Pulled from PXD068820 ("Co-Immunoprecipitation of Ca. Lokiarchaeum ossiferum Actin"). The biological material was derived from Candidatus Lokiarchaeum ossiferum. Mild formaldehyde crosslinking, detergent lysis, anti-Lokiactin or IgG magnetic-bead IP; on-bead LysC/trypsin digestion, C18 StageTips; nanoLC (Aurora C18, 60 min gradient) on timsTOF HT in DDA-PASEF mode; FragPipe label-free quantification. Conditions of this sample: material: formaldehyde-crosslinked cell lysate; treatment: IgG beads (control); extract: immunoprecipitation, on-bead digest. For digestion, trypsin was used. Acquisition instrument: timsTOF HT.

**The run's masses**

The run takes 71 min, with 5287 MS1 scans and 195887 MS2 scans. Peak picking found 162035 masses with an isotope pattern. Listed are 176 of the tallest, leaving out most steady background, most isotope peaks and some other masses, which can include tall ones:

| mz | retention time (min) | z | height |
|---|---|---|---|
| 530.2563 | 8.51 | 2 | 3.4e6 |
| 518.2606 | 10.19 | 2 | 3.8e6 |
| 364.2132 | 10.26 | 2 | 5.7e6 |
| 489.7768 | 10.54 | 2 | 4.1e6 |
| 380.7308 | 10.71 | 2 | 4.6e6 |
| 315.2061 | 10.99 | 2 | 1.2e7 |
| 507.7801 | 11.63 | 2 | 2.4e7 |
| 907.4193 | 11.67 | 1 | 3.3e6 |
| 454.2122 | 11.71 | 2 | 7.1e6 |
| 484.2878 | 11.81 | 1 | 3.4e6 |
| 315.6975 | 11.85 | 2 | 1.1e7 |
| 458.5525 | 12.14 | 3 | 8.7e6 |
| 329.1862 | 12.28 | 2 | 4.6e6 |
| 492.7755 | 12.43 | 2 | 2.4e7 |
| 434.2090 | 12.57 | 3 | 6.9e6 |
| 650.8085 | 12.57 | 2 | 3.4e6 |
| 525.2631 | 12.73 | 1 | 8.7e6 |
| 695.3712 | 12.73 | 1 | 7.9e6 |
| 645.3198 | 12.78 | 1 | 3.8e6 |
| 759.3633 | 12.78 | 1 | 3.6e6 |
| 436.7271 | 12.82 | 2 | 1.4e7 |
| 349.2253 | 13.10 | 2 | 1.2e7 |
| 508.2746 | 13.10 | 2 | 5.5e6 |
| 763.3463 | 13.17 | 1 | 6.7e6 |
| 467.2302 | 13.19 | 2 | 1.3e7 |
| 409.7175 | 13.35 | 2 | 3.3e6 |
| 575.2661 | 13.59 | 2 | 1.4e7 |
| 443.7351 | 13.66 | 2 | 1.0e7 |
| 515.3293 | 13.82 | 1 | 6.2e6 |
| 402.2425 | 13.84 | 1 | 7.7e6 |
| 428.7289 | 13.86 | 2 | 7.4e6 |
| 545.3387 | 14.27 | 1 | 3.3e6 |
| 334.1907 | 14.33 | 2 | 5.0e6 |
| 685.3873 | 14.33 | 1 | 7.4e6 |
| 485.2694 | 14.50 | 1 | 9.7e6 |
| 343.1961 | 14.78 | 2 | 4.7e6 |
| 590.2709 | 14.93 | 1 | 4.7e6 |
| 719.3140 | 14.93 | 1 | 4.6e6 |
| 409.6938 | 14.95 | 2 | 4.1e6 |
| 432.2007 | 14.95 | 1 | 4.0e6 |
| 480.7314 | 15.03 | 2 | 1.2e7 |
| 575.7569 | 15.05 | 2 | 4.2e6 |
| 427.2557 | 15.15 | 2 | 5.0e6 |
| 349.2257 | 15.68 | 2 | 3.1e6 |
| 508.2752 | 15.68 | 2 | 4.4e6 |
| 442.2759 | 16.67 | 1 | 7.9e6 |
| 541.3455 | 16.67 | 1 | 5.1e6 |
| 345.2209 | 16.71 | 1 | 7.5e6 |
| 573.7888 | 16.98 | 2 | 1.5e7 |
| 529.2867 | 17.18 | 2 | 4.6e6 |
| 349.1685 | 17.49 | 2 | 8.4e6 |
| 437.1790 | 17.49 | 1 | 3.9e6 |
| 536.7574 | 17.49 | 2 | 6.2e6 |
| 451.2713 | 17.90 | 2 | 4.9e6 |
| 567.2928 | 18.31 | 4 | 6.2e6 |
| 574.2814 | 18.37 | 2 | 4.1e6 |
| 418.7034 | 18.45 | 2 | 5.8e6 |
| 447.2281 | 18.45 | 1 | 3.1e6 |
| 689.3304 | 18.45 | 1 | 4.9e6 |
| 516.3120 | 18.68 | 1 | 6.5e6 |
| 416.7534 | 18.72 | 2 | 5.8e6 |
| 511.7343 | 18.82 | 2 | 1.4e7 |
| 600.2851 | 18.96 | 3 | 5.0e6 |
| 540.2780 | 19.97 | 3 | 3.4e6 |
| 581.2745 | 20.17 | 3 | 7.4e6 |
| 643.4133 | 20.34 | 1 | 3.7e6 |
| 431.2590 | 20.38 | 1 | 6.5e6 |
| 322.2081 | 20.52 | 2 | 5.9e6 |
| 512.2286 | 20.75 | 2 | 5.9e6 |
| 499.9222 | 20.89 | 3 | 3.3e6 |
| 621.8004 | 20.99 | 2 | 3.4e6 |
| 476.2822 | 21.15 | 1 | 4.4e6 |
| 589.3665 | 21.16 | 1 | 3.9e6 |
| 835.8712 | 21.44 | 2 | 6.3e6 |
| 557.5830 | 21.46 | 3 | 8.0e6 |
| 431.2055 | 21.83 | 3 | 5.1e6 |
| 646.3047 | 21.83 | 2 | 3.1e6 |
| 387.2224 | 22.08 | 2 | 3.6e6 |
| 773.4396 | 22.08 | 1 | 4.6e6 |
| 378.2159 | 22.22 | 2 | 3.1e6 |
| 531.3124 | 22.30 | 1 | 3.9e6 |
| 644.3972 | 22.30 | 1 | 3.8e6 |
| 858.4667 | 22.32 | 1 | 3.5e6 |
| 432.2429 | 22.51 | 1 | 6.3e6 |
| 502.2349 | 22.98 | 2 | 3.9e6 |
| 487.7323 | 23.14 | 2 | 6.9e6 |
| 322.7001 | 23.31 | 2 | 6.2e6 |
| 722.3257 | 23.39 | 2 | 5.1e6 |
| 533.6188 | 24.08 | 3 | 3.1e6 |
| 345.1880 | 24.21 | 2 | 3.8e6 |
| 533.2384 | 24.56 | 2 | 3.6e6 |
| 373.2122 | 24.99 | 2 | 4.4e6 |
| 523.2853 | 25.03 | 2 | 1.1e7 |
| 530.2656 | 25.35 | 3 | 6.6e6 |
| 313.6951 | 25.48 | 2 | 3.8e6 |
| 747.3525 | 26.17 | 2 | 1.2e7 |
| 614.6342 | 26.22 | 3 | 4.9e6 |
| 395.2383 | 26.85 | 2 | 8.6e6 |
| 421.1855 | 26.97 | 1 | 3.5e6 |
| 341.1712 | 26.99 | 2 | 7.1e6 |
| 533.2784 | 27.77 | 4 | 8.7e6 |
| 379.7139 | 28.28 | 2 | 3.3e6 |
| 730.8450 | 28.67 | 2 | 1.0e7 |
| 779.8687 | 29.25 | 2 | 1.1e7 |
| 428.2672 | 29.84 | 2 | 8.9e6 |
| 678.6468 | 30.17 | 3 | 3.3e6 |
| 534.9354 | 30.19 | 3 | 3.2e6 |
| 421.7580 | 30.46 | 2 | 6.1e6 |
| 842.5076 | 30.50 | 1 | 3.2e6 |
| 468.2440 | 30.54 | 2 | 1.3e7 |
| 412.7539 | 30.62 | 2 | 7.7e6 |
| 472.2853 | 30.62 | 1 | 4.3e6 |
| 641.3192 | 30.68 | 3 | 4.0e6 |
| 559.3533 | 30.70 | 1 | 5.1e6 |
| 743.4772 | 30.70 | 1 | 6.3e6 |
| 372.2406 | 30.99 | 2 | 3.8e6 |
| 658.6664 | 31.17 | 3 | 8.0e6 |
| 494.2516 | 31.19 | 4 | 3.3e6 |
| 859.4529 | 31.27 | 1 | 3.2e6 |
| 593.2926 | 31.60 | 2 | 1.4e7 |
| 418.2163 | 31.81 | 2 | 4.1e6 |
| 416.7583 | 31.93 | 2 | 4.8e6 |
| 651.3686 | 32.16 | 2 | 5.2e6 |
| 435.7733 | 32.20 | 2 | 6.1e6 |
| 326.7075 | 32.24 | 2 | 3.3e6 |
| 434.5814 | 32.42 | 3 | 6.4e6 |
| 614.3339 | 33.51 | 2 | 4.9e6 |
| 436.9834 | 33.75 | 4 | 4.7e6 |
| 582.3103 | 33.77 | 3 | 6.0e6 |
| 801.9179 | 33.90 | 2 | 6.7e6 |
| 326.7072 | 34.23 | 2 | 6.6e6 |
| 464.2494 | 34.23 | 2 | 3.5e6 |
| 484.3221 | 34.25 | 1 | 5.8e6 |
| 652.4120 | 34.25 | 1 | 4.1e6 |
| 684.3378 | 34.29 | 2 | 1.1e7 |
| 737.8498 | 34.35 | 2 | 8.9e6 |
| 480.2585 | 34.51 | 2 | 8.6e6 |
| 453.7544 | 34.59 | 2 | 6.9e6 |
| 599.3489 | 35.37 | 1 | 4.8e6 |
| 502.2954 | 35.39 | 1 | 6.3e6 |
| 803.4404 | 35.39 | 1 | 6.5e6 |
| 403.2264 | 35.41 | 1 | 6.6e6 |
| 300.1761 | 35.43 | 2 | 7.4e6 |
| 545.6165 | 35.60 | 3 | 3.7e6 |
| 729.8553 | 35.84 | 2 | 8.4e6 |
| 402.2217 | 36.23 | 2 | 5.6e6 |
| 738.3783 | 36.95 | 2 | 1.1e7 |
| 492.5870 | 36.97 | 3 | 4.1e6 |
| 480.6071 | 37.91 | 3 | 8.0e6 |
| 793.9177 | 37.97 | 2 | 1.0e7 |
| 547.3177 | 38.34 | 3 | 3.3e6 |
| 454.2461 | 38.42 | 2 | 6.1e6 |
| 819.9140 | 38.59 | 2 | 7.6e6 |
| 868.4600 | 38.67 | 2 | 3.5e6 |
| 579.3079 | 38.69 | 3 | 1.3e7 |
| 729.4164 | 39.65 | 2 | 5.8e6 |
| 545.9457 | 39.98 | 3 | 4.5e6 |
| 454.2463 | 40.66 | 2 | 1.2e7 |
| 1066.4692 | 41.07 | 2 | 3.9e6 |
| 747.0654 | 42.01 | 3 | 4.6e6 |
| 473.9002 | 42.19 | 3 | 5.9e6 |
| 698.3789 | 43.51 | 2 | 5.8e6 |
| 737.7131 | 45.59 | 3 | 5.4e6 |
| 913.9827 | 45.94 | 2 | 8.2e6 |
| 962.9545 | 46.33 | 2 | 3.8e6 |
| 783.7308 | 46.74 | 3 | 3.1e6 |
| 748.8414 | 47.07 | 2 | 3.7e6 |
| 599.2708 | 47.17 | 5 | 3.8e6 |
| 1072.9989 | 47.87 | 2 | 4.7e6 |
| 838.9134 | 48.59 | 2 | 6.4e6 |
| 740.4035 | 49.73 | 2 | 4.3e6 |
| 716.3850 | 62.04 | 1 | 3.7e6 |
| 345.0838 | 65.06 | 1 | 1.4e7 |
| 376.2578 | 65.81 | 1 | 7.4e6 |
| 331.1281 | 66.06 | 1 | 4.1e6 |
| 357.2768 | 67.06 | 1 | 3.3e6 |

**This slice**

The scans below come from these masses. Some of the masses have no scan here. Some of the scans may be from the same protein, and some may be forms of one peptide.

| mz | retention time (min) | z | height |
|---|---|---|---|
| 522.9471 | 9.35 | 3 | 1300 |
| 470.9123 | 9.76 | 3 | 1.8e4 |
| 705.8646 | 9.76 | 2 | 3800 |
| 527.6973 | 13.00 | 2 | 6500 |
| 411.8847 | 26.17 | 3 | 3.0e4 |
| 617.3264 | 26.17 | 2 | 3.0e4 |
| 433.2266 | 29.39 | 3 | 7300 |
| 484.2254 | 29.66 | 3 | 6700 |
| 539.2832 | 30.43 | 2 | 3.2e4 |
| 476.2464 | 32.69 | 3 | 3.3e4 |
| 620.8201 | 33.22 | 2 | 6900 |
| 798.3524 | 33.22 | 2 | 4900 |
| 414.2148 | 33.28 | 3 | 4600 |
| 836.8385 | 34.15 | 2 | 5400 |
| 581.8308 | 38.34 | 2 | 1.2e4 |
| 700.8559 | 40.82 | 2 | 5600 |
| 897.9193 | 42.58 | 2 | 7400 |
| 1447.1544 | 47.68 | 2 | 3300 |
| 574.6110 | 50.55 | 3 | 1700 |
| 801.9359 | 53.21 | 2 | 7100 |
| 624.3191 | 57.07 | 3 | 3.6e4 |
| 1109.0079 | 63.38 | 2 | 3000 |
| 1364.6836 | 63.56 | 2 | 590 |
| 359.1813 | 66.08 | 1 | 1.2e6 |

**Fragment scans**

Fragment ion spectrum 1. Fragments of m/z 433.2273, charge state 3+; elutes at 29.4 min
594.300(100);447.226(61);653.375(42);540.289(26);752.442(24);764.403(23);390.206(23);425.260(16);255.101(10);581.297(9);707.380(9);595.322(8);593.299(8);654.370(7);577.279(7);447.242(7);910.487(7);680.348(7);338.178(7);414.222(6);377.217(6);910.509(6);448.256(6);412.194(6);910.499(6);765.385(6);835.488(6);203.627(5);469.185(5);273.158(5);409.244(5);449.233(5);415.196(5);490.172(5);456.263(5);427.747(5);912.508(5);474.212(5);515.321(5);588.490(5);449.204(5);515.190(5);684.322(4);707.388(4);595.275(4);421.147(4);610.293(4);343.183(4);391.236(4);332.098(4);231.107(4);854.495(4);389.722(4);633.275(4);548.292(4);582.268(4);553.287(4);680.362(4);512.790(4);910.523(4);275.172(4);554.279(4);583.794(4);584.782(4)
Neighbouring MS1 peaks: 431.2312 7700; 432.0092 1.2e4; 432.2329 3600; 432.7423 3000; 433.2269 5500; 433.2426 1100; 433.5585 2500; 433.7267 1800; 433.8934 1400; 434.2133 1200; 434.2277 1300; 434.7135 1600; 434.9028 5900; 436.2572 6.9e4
Annotation: y3 (425.260); y8-NH3++ (447.242); y4 (540.289); y10-H2O++ (583.794); y5 (653.375); y6 (752.442); y7-H2O (835.488); y8 (910.509)
Best match: IC[Carbamidomethyl]NGTVIDHIR - 99%
Source protein: Aspartate carbamoyltransferase regulatory chain (pyrI, A0ABY6HV22)

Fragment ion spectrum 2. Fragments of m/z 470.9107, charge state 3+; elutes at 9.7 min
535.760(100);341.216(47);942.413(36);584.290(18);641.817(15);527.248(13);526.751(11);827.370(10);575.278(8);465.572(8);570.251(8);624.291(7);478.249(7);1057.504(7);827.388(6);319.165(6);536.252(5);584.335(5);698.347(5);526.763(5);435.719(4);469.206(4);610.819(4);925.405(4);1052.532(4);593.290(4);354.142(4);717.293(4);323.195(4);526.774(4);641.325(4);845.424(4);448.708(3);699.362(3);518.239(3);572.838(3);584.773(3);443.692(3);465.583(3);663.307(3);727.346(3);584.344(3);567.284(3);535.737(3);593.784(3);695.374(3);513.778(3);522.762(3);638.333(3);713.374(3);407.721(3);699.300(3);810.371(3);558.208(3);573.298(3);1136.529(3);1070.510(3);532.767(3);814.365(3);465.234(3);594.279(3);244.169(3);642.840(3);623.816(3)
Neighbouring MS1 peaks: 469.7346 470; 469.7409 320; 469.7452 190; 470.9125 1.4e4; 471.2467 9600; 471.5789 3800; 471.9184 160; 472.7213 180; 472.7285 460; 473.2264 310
Annotation: y2 (244.169); y3 (341.216); y7++ (407.721); prec-NH3+++ (465.234); int PQEN (469.206); b8++ (478.249); b9-H2O++ (526.751); b9-NH3++ (527.248); b9++ (535.760); int PQENT (570.251); b10-H2O++ (575.278); b10++ (584.290); y5 (584.344); y10-NH3++ (584.773); y10++ (593.290); b11-H2O++ (623.816); b11-NH3++ (624.291); y11++ (641.817); y6-H2O (695.374); b6 (698.347); y6 (713.374); b7-NH3 (810.371); b7 (827.388); y9 (1057.504); b9 (1070.510)
Best match: KPQENTEKDPPK - 99%
Source protein: SHSP domain-containing protein (NEF87_001540, A0ABY6HP02)

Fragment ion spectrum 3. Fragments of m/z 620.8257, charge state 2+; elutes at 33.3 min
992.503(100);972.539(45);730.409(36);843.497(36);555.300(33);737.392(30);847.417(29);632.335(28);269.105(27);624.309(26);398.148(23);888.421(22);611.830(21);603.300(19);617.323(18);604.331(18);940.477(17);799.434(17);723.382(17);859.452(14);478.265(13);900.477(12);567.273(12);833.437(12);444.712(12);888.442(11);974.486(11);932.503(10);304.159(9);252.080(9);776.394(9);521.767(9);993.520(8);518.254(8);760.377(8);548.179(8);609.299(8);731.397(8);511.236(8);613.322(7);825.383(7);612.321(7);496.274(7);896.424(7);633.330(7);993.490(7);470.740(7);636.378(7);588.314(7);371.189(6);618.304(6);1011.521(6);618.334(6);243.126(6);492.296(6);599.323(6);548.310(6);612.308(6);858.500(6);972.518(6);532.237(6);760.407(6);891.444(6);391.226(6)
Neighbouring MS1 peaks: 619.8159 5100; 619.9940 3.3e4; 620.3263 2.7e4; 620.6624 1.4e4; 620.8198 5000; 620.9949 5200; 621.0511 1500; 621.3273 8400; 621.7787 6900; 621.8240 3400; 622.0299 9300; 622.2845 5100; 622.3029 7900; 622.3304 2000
Annotation: b2 (269.105); y2 (304.159); b3 (398.148); y8-NH3++ (478.265); b4 (511.236); y4 (518.254); y9++ (555.300); y5-H2O (599.323); prec-NH3++ (612.308); y5 (617.323); b5 (624.309); b6 (723.382); y6 (730.409); y7 (843.497); y8 (972.539)
Best match: MHEILVVDER - 99%
Source protein: Ion-translocating oxidoreductase complex subunit B (NEF87_000183, A0ABY6HK50)

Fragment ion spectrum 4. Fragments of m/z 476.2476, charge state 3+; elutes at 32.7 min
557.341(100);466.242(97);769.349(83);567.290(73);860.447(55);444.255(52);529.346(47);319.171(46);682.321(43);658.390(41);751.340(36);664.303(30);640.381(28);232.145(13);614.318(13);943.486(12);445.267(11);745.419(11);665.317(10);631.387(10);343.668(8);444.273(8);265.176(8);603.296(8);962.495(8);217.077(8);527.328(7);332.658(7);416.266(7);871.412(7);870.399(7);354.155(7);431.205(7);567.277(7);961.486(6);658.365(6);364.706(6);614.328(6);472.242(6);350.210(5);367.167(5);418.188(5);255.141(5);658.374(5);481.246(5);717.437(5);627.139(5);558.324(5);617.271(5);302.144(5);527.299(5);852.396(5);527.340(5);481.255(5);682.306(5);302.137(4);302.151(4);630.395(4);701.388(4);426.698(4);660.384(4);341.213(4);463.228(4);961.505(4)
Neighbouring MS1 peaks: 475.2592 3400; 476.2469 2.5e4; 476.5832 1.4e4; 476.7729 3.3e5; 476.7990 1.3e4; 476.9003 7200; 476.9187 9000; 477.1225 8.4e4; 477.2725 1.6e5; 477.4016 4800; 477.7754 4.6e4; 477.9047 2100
Annotation: -
Best match: unidentified

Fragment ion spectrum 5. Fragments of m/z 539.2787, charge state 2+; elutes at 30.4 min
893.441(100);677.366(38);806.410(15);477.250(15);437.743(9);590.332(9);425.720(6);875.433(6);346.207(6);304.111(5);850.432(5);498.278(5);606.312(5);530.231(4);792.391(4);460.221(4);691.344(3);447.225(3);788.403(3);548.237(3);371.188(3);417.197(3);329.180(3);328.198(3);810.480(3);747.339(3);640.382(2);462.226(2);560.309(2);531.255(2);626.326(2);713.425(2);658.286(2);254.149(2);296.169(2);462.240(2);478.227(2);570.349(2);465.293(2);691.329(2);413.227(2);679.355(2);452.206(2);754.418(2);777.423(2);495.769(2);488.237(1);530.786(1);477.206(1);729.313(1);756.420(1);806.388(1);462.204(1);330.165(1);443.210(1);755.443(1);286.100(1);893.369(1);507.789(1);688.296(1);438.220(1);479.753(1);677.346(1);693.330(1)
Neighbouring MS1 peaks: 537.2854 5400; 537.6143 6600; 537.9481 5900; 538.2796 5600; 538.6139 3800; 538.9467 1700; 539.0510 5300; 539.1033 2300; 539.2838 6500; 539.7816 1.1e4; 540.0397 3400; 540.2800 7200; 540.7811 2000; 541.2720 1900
Annotation: b3-H2O (254.149); y3-H2O (328.198); y3-NH3 (329.180); int ISE (330.165); y3 (346.207); int ISES (417.197); y8-H2O++ (438.220); y8++ (447.225); y4-NH3 (460.221); y4 (477.250); b5 (488.237); y5 (590.332); y6 (677.366); y7-H2O (788.403); y7 (806.410); y8-H2O (875.433); y8 (893.441)
Best match: AISESIMQAK - 99%
Source protein: CoB--CoM heterodisulfide reductase iron-sulfur subunit A (NEF87_004621, A0ABY6HYB2)

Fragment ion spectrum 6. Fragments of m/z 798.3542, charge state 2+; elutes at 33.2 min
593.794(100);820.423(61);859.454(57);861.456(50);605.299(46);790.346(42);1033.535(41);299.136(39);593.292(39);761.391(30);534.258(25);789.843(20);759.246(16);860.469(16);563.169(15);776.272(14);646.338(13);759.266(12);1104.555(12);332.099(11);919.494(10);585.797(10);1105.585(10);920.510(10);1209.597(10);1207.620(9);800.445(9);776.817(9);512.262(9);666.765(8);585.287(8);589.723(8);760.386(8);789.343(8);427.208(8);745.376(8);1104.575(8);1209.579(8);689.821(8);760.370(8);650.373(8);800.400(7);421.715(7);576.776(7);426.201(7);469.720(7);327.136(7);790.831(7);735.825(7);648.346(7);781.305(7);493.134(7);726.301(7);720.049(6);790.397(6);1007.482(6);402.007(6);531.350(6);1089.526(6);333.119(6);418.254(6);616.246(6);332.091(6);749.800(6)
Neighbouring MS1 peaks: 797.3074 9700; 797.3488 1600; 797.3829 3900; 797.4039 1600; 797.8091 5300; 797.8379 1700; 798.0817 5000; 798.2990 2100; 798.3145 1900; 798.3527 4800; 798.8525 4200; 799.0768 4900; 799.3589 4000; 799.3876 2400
Annotation: b3 (332.099); y5 (531.350); b5 (563.169); y12++ (689.821); b7-NH3 (759.246); b7 (776.272); prec-H2O++ (789.343); prec-NH3++ (789.843); y7 (820.423); y8 (919.494); y9 (1033.535); y10 (1104.575); y10 iso1 (1105.585)
Best match: C[Carbamidomethyl]GNC[Carbamidomethyl]ANVC[Carbamidomethyl]ELTAVK - 99%
Source protein: CoB--CoM heterodisulfide reductase iron-sulfur subunit A (NEF87_004621, A0ABY6HYB2)

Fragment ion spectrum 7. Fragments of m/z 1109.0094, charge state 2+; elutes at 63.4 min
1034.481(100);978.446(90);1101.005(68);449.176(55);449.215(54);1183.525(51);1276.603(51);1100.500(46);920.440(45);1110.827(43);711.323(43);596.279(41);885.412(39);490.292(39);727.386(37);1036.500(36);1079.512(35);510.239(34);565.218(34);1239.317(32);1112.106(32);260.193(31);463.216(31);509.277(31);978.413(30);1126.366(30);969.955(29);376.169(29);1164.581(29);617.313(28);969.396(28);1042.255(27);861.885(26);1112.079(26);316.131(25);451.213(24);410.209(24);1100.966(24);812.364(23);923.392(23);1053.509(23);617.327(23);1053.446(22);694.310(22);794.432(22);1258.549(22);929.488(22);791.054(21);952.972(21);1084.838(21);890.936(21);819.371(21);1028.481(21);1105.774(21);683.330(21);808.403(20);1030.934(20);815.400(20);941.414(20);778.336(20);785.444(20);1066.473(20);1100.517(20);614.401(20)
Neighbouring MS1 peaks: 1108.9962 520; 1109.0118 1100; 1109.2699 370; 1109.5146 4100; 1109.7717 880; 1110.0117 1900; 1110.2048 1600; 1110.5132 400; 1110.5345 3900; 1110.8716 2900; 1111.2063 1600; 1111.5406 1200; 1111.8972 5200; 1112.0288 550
Annotation: y2 (260.193); b3 (449.215); y4 (490.292); b4 (596.279); y11-H2O++ (694.310); b5 (711.323); b6 (812.364); y7 (920.440); b7-H2O (923.392); b7 (941.414); y8 (1034.481); prec-NH3++ (1100.500); prec-NH3++ iso1 (1101.005); b9 (1183.525); y10 (1276.603)
Best match: YVWFDTEEINEDWTELK - 99%
Source protein: dolichyl-phosphooligosaccharide-protein glycotransferase (NEF87_003538, A0ABY6HV96)

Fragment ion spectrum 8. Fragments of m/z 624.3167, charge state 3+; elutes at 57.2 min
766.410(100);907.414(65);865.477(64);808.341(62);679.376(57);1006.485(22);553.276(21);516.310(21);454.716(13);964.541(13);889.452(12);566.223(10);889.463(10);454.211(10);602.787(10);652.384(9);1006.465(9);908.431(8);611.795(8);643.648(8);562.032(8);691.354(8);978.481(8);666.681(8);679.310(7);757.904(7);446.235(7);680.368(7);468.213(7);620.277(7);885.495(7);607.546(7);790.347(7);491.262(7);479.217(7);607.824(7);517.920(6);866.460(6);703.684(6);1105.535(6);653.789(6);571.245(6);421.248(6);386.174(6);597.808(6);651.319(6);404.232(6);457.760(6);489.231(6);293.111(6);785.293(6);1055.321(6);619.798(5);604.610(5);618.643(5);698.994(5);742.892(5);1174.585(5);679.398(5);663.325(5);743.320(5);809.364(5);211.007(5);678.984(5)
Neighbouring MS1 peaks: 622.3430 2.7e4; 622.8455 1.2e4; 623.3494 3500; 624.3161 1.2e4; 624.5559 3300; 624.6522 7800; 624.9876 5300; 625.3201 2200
Annotation: b8++ (454.211); int SYID (479.217); y4 (516.310); b10++ (553.276); b5 (566.223); prec-NH3+++ (618.643); b6 (679.310); y5 (679.376); y6 (766.410); b7-H2O (790.347); b7 (808.341); y7 (865.477); b8 (907.414); y8 (964.541); a9 (978.481); b9 (1006.485); b10 (1105.535); b11-H2O (1174.585)
Best match: THDPDLEVVVSYIDIR - 99%
Source protein: CoB--CoM heterodisulfide reductase iron-sulfur subunit A (NEF87_004621, A0ABY6HYB2)

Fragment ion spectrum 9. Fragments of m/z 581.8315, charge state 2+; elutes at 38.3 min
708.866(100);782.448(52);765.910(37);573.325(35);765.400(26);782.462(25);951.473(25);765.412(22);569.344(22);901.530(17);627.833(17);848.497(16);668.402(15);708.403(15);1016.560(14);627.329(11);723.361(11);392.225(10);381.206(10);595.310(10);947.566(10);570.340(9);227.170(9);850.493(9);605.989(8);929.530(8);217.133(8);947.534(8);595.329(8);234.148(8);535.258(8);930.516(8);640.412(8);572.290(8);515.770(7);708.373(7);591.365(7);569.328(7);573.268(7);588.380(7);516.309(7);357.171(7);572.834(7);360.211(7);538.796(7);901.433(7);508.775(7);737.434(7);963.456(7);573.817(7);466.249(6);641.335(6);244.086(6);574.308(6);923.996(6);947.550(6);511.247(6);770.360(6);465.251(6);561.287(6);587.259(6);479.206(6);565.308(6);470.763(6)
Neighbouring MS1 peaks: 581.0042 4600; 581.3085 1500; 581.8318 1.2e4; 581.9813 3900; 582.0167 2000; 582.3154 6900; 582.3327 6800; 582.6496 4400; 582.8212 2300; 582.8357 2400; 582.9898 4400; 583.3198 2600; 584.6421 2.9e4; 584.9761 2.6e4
Annotation: y2 (234.148); y3 (381.206); b9++ (508.775); b5 (569.344); prec-H2O++ (572.834); prec-NH3++ (573.325); a6 (640.412); b6 (668.402); y6 (723.361); b7-NH3 (765.412); b7 (782.448); b8 (929.530); b9 (1016.560)
Best match: RGILEVNFSK - 99%
Source protein: SHSP domain-containing protein (NEF87_001540, A0ABY6HP02)

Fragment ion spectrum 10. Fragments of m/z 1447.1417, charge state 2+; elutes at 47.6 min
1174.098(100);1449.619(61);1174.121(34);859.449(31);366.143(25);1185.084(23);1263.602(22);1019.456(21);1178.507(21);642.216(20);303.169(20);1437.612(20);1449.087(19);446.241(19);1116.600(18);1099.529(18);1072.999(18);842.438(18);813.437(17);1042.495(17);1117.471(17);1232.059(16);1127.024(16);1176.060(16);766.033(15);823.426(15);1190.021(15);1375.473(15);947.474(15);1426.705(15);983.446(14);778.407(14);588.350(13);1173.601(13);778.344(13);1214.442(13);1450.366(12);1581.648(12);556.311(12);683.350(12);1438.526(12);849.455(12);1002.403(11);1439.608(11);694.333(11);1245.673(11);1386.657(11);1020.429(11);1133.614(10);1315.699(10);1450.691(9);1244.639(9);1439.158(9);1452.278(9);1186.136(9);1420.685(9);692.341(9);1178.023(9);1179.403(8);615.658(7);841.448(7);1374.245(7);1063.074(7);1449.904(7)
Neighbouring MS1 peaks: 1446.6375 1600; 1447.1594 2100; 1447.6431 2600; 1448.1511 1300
Annotation: -
Best match: no peptide assigned

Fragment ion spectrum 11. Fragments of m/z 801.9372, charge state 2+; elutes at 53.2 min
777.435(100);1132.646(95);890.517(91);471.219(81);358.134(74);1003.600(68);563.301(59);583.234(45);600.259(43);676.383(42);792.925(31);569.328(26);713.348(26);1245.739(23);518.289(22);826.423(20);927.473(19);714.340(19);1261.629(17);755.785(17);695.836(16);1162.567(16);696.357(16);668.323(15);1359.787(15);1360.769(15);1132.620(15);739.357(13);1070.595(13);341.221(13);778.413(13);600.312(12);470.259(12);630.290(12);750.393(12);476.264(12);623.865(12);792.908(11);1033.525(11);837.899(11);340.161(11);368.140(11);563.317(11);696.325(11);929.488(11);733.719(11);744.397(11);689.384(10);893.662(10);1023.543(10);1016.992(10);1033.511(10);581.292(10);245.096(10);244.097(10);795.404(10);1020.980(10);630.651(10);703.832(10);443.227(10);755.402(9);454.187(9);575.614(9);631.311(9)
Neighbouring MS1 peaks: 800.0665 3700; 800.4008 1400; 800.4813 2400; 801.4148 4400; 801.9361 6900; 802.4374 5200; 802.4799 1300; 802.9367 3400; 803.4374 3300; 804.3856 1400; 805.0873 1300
Annotation: b2 (244.097); b3 (358.134); b4-NH3 (454.187); int NIEL (470.259); b4 (471.219); y4 (476.264); y5 (563.301); b5-NH3 (583.234); b5 (600.259); y6 (676.383); b6-NH3 (696.325); b6 (713.348); y7 (777.435); prec-H2O++ (792.925); b7 (826.423); y8 (890.517); b8 (927.473); y9 (1003.600); b9-NH3 (1023.543); y10 (1132.646); y11 (1245.739); y12 (1359.787)
Best match: NENIELLTLSEVTK - 99%
Source protein: CoB--CoM heterodisulfide reductase iron-sulfur subunit A (NEF87_004621, A0ABY6HYB2)

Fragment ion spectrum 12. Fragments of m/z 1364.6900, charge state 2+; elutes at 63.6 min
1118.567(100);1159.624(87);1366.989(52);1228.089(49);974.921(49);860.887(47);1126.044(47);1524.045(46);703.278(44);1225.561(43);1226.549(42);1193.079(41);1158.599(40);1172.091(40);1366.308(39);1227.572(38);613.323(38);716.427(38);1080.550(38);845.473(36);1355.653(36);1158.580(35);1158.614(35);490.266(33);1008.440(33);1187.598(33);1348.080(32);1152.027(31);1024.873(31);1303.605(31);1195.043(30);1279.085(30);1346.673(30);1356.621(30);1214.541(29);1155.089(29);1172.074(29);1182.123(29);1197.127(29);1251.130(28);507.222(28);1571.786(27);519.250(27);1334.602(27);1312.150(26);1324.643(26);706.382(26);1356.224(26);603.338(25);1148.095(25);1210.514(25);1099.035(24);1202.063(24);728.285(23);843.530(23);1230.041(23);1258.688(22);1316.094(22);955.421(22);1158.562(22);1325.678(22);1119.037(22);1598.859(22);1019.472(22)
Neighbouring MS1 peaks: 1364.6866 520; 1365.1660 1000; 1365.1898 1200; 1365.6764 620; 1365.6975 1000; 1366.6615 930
Annotation: y4 (490.266); y5 (603.338); y6 (716.427); y7 (845.473); y10 (1158.599); y22-H2O++ (1172.091); b12-H2O (1225.561); b13-H2O (1324.643); y14 (1598.859)
Best match: GYFITADSSTSLVEVPSEELISIDR - 90%
Source protein: dolichyl-phosphooligosaccharide-protein glycotransferase (NEF87_003538, A0ABY6HV96)

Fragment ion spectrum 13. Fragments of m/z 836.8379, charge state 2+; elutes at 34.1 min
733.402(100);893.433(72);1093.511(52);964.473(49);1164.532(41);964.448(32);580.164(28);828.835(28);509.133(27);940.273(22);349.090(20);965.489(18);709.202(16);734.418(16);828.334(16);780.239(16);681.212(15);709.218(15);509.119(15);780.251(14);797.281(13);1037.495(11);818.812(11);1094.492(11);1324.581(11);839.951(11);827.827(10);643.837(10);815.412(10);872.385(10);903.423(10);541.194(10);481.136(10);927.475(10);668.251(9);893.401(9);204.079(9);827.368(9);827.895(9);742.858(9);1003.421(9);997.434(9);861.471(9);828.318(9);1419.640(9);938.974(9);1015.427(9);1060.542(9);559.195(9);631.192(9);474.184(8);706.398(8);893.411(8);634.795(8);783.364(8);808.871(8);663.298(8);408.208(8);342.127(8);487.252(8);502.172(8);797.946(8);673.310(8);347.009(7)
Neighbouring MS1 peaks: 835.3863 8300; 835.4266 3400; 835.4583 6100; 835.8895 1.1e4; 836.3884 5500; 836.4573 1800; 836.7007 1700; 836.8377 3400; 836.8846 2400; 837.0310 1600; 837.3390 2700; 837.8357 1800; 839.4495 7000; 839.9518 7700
Annotation: a4 (481.136); b4 (509.133); b5 (580.164); b6 (709.218); y6 (733.402); b7 (780.251); prec-H2O++ (827.827); prec-NH3++ (828.318); prec-H2O++ iso1 (828.334); prec-H2O++ iso2 (828.835); y7 (893.433); b8 (940.273); y8 (964.473); y9 (1093.511); y11 (1324.581)
Best match: C[Carbamidomethyl]GMC[Carbamidomethyl]AEAC[Carbamidomethyl]PYNAIR - 90%
Source protein: CoB--CoM heterodisulfide reductase iron-sulfur subunit A (NEF87_004621, A0ABY6HYB2)

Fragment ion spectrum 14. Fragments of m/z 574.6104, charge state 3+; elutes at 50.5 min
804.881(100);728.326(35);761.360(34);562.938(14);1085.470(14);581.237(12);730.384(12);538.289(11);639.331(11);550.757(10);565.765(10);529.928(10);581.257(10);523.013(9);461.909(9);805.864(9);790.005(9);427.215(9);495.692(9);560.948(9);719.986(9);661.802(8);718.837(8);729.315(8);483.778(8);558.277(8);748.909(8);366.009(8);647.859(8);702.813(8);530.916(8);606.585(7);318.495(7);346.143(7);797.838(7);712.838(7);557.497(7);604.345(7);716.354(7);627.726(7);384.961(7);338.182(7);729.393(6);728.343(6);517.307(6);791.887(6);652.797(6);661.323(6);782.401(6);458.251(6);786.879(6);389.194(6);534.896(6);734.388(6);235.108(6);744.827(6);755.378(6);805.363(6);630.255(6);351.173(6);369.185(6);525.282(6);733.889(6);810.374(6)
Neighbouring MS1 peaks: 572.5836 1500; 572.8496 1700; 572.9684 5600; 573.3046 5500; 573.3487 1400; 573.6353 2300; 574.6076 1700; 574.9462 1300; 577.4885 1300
Annotation: int SIH (338.182); y5 (581.257); y6 (728.326); b7-NH3 (734.388); y13++ (761.360); y14++ (804.881); y9 (1085.470)
Best match: ISSIHVNGWFGDFDK - 90%
Source protein: Mannosyl-3-phosphoglycerate phosphatase (NEF87_001370, A0ABY6HNJ7)

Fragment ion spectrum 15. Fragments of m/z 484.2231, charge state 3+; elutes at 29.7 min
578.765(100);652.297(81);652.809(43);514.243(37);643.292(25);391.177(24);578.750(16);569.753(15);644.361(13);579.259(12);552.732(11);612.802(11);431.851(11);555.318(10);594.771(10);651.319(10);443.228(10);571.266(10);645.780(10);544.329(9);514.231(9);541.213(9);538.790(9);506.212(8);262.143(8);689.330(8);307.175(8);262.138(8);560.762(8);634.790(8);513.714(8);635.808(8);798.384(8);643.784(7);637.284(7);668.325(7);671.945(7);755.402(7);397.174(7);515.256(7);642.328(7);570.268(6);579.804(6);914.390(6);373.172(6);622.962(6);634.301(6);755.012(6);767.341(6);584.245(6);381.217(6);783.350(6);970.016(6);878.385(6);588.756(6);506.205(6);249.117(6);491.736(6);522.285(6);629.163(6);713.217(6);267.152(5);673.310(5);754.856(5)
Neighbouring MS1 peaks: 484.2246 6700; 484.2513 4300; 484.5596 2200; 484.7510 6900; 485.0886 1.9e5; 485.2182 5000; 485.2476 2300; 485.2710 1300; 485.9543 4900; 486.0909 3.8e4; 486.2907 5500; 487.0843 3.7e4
Annotation: y2 (262.138); a2 (267.152); y3-H2O (373.172); y3 (391.177); y4 (506.212); y8++ (514.243); y9-H2O++ (569.753); y9++ (578.765); y10-H2O++ (643.292); b10-H2O++ (643.784); b5 (652.297); y7 (914.390)
Best match: FFELDRHDEDK - 99%
Source protein: HEAT repeat domain-containing protein (NEF87_002451, A0ABY6HRN5)

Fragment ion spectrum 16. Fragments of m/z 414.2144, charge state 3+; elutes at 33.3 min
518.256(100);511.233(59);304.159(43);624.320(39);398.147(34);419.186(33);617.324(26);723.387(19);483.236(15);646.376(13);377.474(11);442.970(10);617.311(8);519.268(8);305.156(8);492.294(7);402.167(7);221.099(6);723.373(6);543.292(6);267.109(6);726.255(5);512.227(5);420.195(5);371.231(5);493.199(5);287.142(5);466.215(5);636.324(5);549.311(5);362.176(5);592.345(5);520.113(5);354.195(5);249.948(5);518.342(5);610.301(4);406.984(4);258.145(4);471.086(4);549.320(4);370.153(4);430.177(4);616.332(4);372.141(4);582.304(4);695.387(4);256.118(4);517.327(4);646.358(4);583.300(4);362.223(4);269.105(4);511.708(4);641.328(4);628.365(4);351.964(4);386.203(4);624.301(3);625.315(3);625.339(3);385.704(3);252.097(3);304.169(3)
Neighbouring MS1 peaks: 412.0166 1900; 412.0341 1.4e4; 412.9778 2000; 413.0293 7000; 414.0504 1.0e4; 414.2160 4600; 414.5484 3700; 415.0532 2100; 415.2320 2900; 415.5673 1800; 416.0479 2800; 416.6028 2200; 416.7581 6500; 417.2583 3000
The same neutral mass as scan 3, in a different charge state and at about the same time. Shared peaks include that scan's b2, b3, b4, b5, b6, y2, y4 and y5.
Annotation: b4++ (256.118); int HE (267.109); b2 (269.105); y2 (304.159); a3 (370.153); b3 (398.147); y3-NH3 (402.167); y3 (419.186); a4 (483.236); b4 (511.233); y4 (518.256); y5 (617.324); b5 (624.320); a6 (695.387); b6 (723.387)
Best match: MHEILVVDER - 99%
Source protein: Ion-translocating oxidoreductase complex subunit B (NEF87_000183, A0ABY6HK50)

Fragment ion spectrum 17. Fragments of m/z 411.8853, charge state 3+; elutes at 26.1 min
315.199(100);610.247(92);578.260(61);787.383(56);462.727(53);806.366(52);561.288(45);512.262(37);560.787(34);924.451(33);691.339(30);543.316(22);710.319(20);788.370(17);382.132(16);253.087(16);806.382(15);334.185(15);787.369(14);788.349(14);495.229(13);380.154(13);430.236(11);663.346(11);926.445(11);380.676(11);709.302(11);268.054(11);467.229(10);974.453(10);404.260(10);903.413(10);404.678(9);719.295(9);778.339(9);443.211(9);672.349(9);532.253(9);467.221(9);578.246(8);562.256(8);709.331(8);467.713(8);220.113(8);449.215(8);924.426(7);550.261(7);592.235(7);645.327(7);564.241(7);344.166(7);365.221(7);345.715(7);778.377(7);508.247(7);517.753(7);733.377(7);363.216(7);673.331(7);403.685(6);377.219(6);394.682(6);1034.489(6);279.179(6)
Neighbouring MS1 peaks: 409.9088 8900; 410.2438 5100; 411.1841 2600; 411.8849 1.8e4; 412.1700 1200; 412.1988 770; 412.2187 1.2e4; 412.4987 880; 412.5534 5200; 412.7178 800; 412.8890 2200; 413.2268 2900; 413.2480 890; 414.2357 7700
Annotation: y3 (315.199); y4 (430.236); int PVHD (449.215); y8++ (462.727); y9++ (512.262); y5 (543.316); y10++ (560.787); y10++ iso1 (561.288); int PVHDE (578.260); a6 (663.346); y6 (672.349); b6-H2O (673.331); b6 (691.339); y7 (787.383); y8 (924.451)
Best match: IPVHDEIDPAK - 99%
Source protein: SHSP domain-containing protein (NEF87_001540, A0ABY6HP02)

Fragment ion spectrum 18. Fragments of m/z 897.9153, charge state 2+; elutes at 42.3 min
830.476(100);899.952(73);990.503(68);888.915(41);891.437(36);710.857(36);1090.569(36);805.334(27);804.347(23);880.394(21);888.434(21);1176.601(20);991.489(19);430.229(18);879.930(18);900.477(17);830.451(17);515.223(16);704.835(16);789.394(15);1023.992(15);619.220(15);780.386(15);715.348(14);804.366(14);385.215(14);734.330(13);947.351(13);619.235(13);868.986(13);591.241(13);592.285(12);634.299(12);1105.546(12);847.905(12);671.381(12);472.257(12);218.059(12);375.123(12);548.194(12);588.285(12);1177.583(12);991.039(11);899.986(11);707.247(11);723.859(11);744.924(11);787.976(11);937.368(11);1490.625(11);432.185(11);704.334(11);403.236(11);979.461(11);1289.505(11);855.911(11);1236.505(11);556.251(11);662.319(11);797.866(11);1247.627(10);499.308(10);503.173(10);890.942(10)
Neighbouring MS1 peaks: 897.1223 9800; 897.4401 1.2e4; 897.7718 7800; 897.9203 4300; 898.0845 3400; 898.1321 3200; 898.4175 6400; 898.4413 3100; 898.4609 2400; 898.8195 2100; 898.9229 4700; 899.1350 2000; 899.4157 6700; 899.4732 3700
Annotation: b2 (218.059); b5 (548.194); a6 (591.241); b6 (619.235); y13++ (704.334); y13++ iso1 (704.835); y15-H2O++ (780.386); y15++ (789.394); b8 (805.334); y8 (830.476); prec-H2O++ (888.915); b9-H2O (947.351); y9 (990.503); y11 (1176.601); y12 (1247.627); b13-H2O (1289.505)
Best match: GC[Carbamidomethyl]GLC[Carbamidomethyl]ASVC[Carbamidomethyl]PSSAISIR - 90%
Source protein: CoB--CoM heterodisulfide reductase iron-sulfur subunit A (NEF87_004621, A0ABY6HYB2)

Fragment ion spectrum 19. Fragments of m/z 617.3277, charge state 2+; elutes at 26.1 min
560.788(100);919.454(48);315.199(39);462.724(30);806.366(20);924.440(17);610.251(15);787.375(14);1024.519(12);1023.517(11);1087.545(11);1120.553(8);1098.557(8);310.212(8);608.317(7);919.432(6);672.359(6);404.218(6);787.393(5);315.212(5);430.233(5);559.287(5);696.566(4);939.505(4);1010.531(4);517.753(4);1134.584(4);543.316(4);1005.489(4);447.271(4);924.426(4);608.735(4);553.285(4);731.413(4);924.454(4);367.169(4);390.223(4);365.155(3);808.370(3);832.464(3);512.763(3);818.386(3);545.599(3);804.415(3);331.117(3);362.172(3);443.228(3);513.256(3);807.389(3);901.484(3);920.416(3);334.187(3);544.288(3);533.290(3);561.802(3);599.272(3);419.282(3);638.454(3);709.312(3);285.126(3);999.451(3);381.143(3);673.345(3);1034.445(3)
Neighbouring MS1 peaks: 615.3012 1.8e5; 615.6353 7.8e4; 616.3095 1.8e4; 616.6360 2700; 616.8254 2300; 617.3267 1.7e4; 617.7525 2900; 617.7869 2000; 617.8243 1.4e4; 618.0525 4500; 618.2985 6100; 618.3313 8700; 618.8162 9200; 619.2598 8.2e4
Same neutral mass as scan 17, at another charge and at about the same time. Shared peaks include scan 17's y3, y4, y5, y6, y7, y8, y8++ and y10++.
Annotation: b3 (310.212); y3 (315.199); int PVH (334.187); y4 (430.233); b4 (447.271); y8++ (462.724); y5 (543.316); b5-H2O (544.288); y10++ (560.788); prec-H2O++ (608.317); y6 (672.359); y7 (787.375); b7 (804.415); b8 (919.454); y8 (924.440); y9-H2O (1005.489); y9 (1023.517); y9 iso1 (1024.519); b10 (1087.545); y10 (1120.553)
Best match: IPVHDEIDPAK - 99%
Source protein: SHSP domain-containing protein (NEF87_001540, A0ABY6HP02)

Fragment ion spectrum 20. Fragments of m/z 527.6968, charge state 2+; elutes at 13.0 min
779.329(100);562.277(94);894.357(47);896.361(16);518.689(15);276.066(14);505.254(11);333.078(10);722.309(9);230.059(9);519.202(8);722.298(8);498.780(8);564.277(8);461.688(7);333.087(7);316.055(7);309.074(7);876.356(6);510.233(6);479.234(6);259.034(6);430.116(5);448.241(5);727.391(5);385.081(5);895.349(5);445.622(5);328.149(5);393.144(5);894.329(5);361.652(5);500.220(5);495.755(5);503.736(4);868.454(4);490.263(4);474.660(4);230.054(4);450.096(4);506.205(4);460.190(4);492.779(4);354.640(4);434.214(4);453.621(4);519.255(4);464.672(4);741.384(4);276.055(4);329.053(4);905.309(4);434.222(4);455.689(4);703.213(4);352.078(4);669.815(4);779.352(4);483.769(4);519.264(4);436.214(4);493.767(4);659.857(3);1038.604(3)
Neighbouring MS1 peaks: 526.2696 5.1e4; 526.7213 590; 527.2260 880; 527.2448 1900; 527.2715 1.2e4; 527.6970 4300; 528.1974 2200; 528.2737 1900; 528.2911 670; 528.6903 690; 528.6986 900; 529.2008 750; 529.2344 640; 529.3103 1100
Annotation: b2 (276.066); b3 (333.087); y3 (434.214); y4 (505.254); prec-H2O++ (518.689); y5 (562.277); y6 (722.309); y7 (779.329); y8 (894.357)
Best match: C[Carbamidomethyl]DGC[Carbamidomethyl]GAC[Carbamidomethyl]VR - 99%
Source protein: Ion-translocating oxidoreductase complex subunit B (NEF87_000183, A0ABY6HK50)

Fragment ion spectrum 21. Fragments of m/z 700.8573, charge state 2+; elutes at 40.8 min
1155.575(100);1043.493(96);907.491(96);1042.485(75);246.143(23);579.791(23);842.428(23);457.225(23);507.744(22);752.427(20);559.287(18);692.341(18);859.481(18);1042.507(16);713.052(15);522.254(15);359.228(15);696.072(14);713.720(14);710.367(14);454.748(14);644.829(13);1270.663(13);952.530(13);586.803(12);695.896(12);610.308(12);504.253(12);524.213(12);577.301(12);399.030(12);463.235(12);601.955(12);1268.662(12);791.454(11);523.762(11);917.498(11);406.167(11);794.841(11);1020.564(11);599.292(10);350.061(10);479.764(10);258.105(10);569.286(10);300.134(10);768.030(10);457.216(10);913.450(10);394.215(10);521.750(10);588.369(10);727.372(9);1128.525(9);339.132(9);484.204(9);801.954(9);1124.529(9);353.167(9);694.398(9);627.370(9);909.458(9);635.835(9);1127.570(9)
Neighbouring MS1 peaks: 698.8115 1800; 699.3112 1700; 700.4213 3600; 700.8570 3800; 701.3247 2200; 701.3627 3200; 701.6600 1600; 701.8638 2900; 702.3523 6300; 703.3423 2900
Annotation: y2 (246.143); y3 (359.228); b9++ (457.225); int PAEGE (484.204); b10++ (521.750); b5 (559.287); b11-H2O++ (569.286); prec-NH3++ (692.341); b7 (727.372); y8 (842.428); b9 (913.450); b10 (1042.485); b10 iso1 (1043.493); a11 (1127.570); b11 (1155.575); b12 (1268.662)
Best match: KGFPEPAEGEILN - 99%
Source protein: Ion-translocating oxidoreductase complex subunit B (NEF87_000183, A0ABY6HK50)

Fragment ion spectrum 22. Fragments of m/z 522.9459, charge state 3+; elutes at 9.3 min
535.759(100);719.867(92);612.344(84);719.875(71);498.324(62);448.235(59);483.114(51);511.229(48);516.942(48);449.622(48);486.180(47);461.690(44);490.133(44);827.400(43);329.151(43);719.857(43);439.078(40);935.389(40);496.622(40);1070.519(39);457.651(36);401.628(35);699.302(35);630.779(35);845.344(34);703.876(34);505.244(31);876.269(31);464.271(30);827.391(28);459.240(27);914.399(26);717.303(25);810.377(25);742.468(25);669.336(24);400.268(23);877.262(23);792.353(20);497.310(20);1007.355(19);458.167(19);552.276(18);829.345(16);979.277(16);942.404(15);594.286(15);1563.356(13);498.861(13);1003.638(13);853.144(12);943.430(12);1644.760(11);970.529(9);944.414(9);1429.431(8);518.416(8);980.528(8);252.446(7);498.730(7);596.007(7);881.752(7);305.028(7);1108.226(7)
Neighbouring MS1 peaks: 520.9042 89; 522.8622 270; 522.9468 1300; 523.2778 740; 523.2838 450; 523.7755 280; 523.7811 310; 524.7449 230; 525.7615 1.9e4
Relative to scan 2, the neutral mass is about 156.11 Da heavier. Shared peaks include that scan's b7, b9 and b9++. Moved by the same mass, divided by the ion's charge: scan 2's y2 to 400.268 (y3 here), y3 to 497.310 (y4 here), y11++ to 719.867 (y12++ here).
Annotation: y3 (400.268); y4 (497.310); prec-H2O+++ (516.942); b9++ (535.759); y5 (612.344); y12++ (719.867); b7-NH3 (810.377); b7 (827.391); y8 (970.529); b9 (1070.519)
Best match: KPQENTEKDPPKR - 99%
Source protein: SHSP domain-containing protein (NEF87_001540, A0ABY6HP02)

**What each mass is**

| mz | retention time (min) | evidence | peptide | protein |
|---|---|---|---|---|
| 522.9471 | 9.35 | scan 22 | KPQENTEKDPPKR | SHSP domain-containing protein (A0ABY6HP02) |
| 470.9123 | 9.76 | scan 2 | KPQENTEKDPPK | SHSP domain-containing protein (A0ABY6HP02) |
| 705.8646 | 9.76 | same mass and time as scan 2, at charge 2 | KPQENTEKDPPK | SHSP domain-containing protein (A0ABY6HP02) |
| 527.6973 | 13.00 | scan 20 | C[Carbamidomethyl]DGC[Carbamidomethyl]GAC[Carbamidomethyl]VR | Ion-translocating oxidoreductase complex subunit B (A0ABY6HK50) |
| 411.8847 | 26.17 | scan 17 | IPVHDEIDPAK | SHSP domain-containing protein (A0ABY6HP02) |
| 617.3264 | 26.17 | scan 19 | IPVHDEIDPAK | SHSP domain-containing protein (A0ABY6HP02) |
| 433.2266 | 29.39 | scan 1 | IC[Carbamidomethyl]NGTVIDHIR | pyrI |
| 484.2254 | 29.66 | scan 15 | FFELDRHDEDK | HEAT repeat domain-containing protein (A0ABY6HRN5) |
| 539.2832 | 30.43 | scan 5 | AISESIMQAK | CoB--CoM heterodisulfide reductase iron-sulfur subunit A (A0ABY6HYB2) |
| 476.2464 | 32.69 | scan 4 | not assigned | - |
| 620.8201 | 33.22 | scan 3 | MHEILVVDER | Ion-translocating oxidoreductase complex subunit B (A0ABY6HK50) |
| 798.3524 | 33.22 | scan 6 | C[Carbamidomethyl]GNC[Carbamidomethyl]ANVC[Carbamidomethyl]ELTAVK | CoB--CoM heterodisulfide reductase iron-sulfur subunit A (A0ABY6HYB2) |
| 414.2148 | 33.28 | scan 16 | MHEILVVDER | Ion-translocating oxidoreductase complex subunit B (A0ABY6HK50) |
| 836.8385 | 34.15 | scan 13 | C[Carbamidomethyl]GMC[Carbamidomethyl]AEAC[Carbamidomethyl]PYNAIR | CoB--CoM heterodisulfide reductase iron-sulfur subunit A (A0ABY6HYB2) |
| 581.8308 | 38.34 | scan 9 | RGILEVNFSK | SHSP domain-containing protein (A0ABY6HP02) |
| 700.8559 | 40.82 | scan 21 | KGFPEPAEGEILN | Ion-translocating oxidoreductase complex subunit B (A0ABY6HK50) |
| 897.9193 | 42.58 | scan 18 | GC[Carbamidomethyl]GLC[Carbamidomethyl]ASVC[Carbamidomethyl]PSSAISIR | CoB--CoM heterodisulfide reductase iron-sulfur subunit A (A0ABY6HYB2) |
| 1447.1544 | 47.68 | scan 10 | not assigned | - |
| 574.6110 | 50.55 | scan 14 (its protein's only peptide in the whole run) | ISSIHVNGWFGDFDK | Mannosyl-3-phosphoglycerate phosphatase (A0ABY6HNJ7) (rests on one peptide) |
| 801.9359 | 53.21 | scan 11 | NENIELLTLSEVTK | CoB--CoM heterodisulfide reductase iron-sulfur subunit A (A0ABY6HYB2) |
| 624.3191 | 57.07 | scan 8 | THDPDLEVVVSYIDIR | CoB--CoM heterodisulfide reductase iron-sulfur subunit A (A0ABY6HYB2) |
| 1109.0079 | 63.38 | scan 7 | YVWFDTEEINEDWTELK | dolichyl-phosphooligosaccharide-protein glycotransferase (A0ABY6HV96) |
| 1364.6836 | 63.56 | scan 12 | GYFITADSSTSLVEVPSEELISIDR | dolichyl-phosphooligosaccharide-protein glycotransferase (A0ABY6HV96) |
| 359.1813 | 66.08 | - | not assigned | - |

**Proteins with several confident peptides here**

- Scans 2, 9, 17, 19 and 22: 4 peptides of SHSP domain-containing protein (NEF87_001540, A0ABY6HP02). These scans cover residues 66-78, 97-107 and 114-123 of its 135 residues.
- Scans 3, 16, 20 and 21: 3 peptides of Ion-translocating oxidoreductase complex subunit B (NEF87_000183, A0ABY6HK50). These scans cover residues 13-22, 97-105 and 169-181 of its 181 residues.
- Scans 5, 6, 8, 11, 13 and 18: 6 peptides of CoB--CoM heterodisulfide reductase iron-sulfur subunit A (NEF87_004621, A0ABY6HYB2). These scans cover residues 7-20, 93-106, 212-227, 343-352, 384-397 and 413-429 of its 454 residues.
- Scans 7 and 12: 2 peptides of dolichyl-phosphooligosaccharide-protein glycotransferase (NEF87_003538, A0ABY6HV96). These scans cover residues 794-810 and 827-851 of its 1313 residues.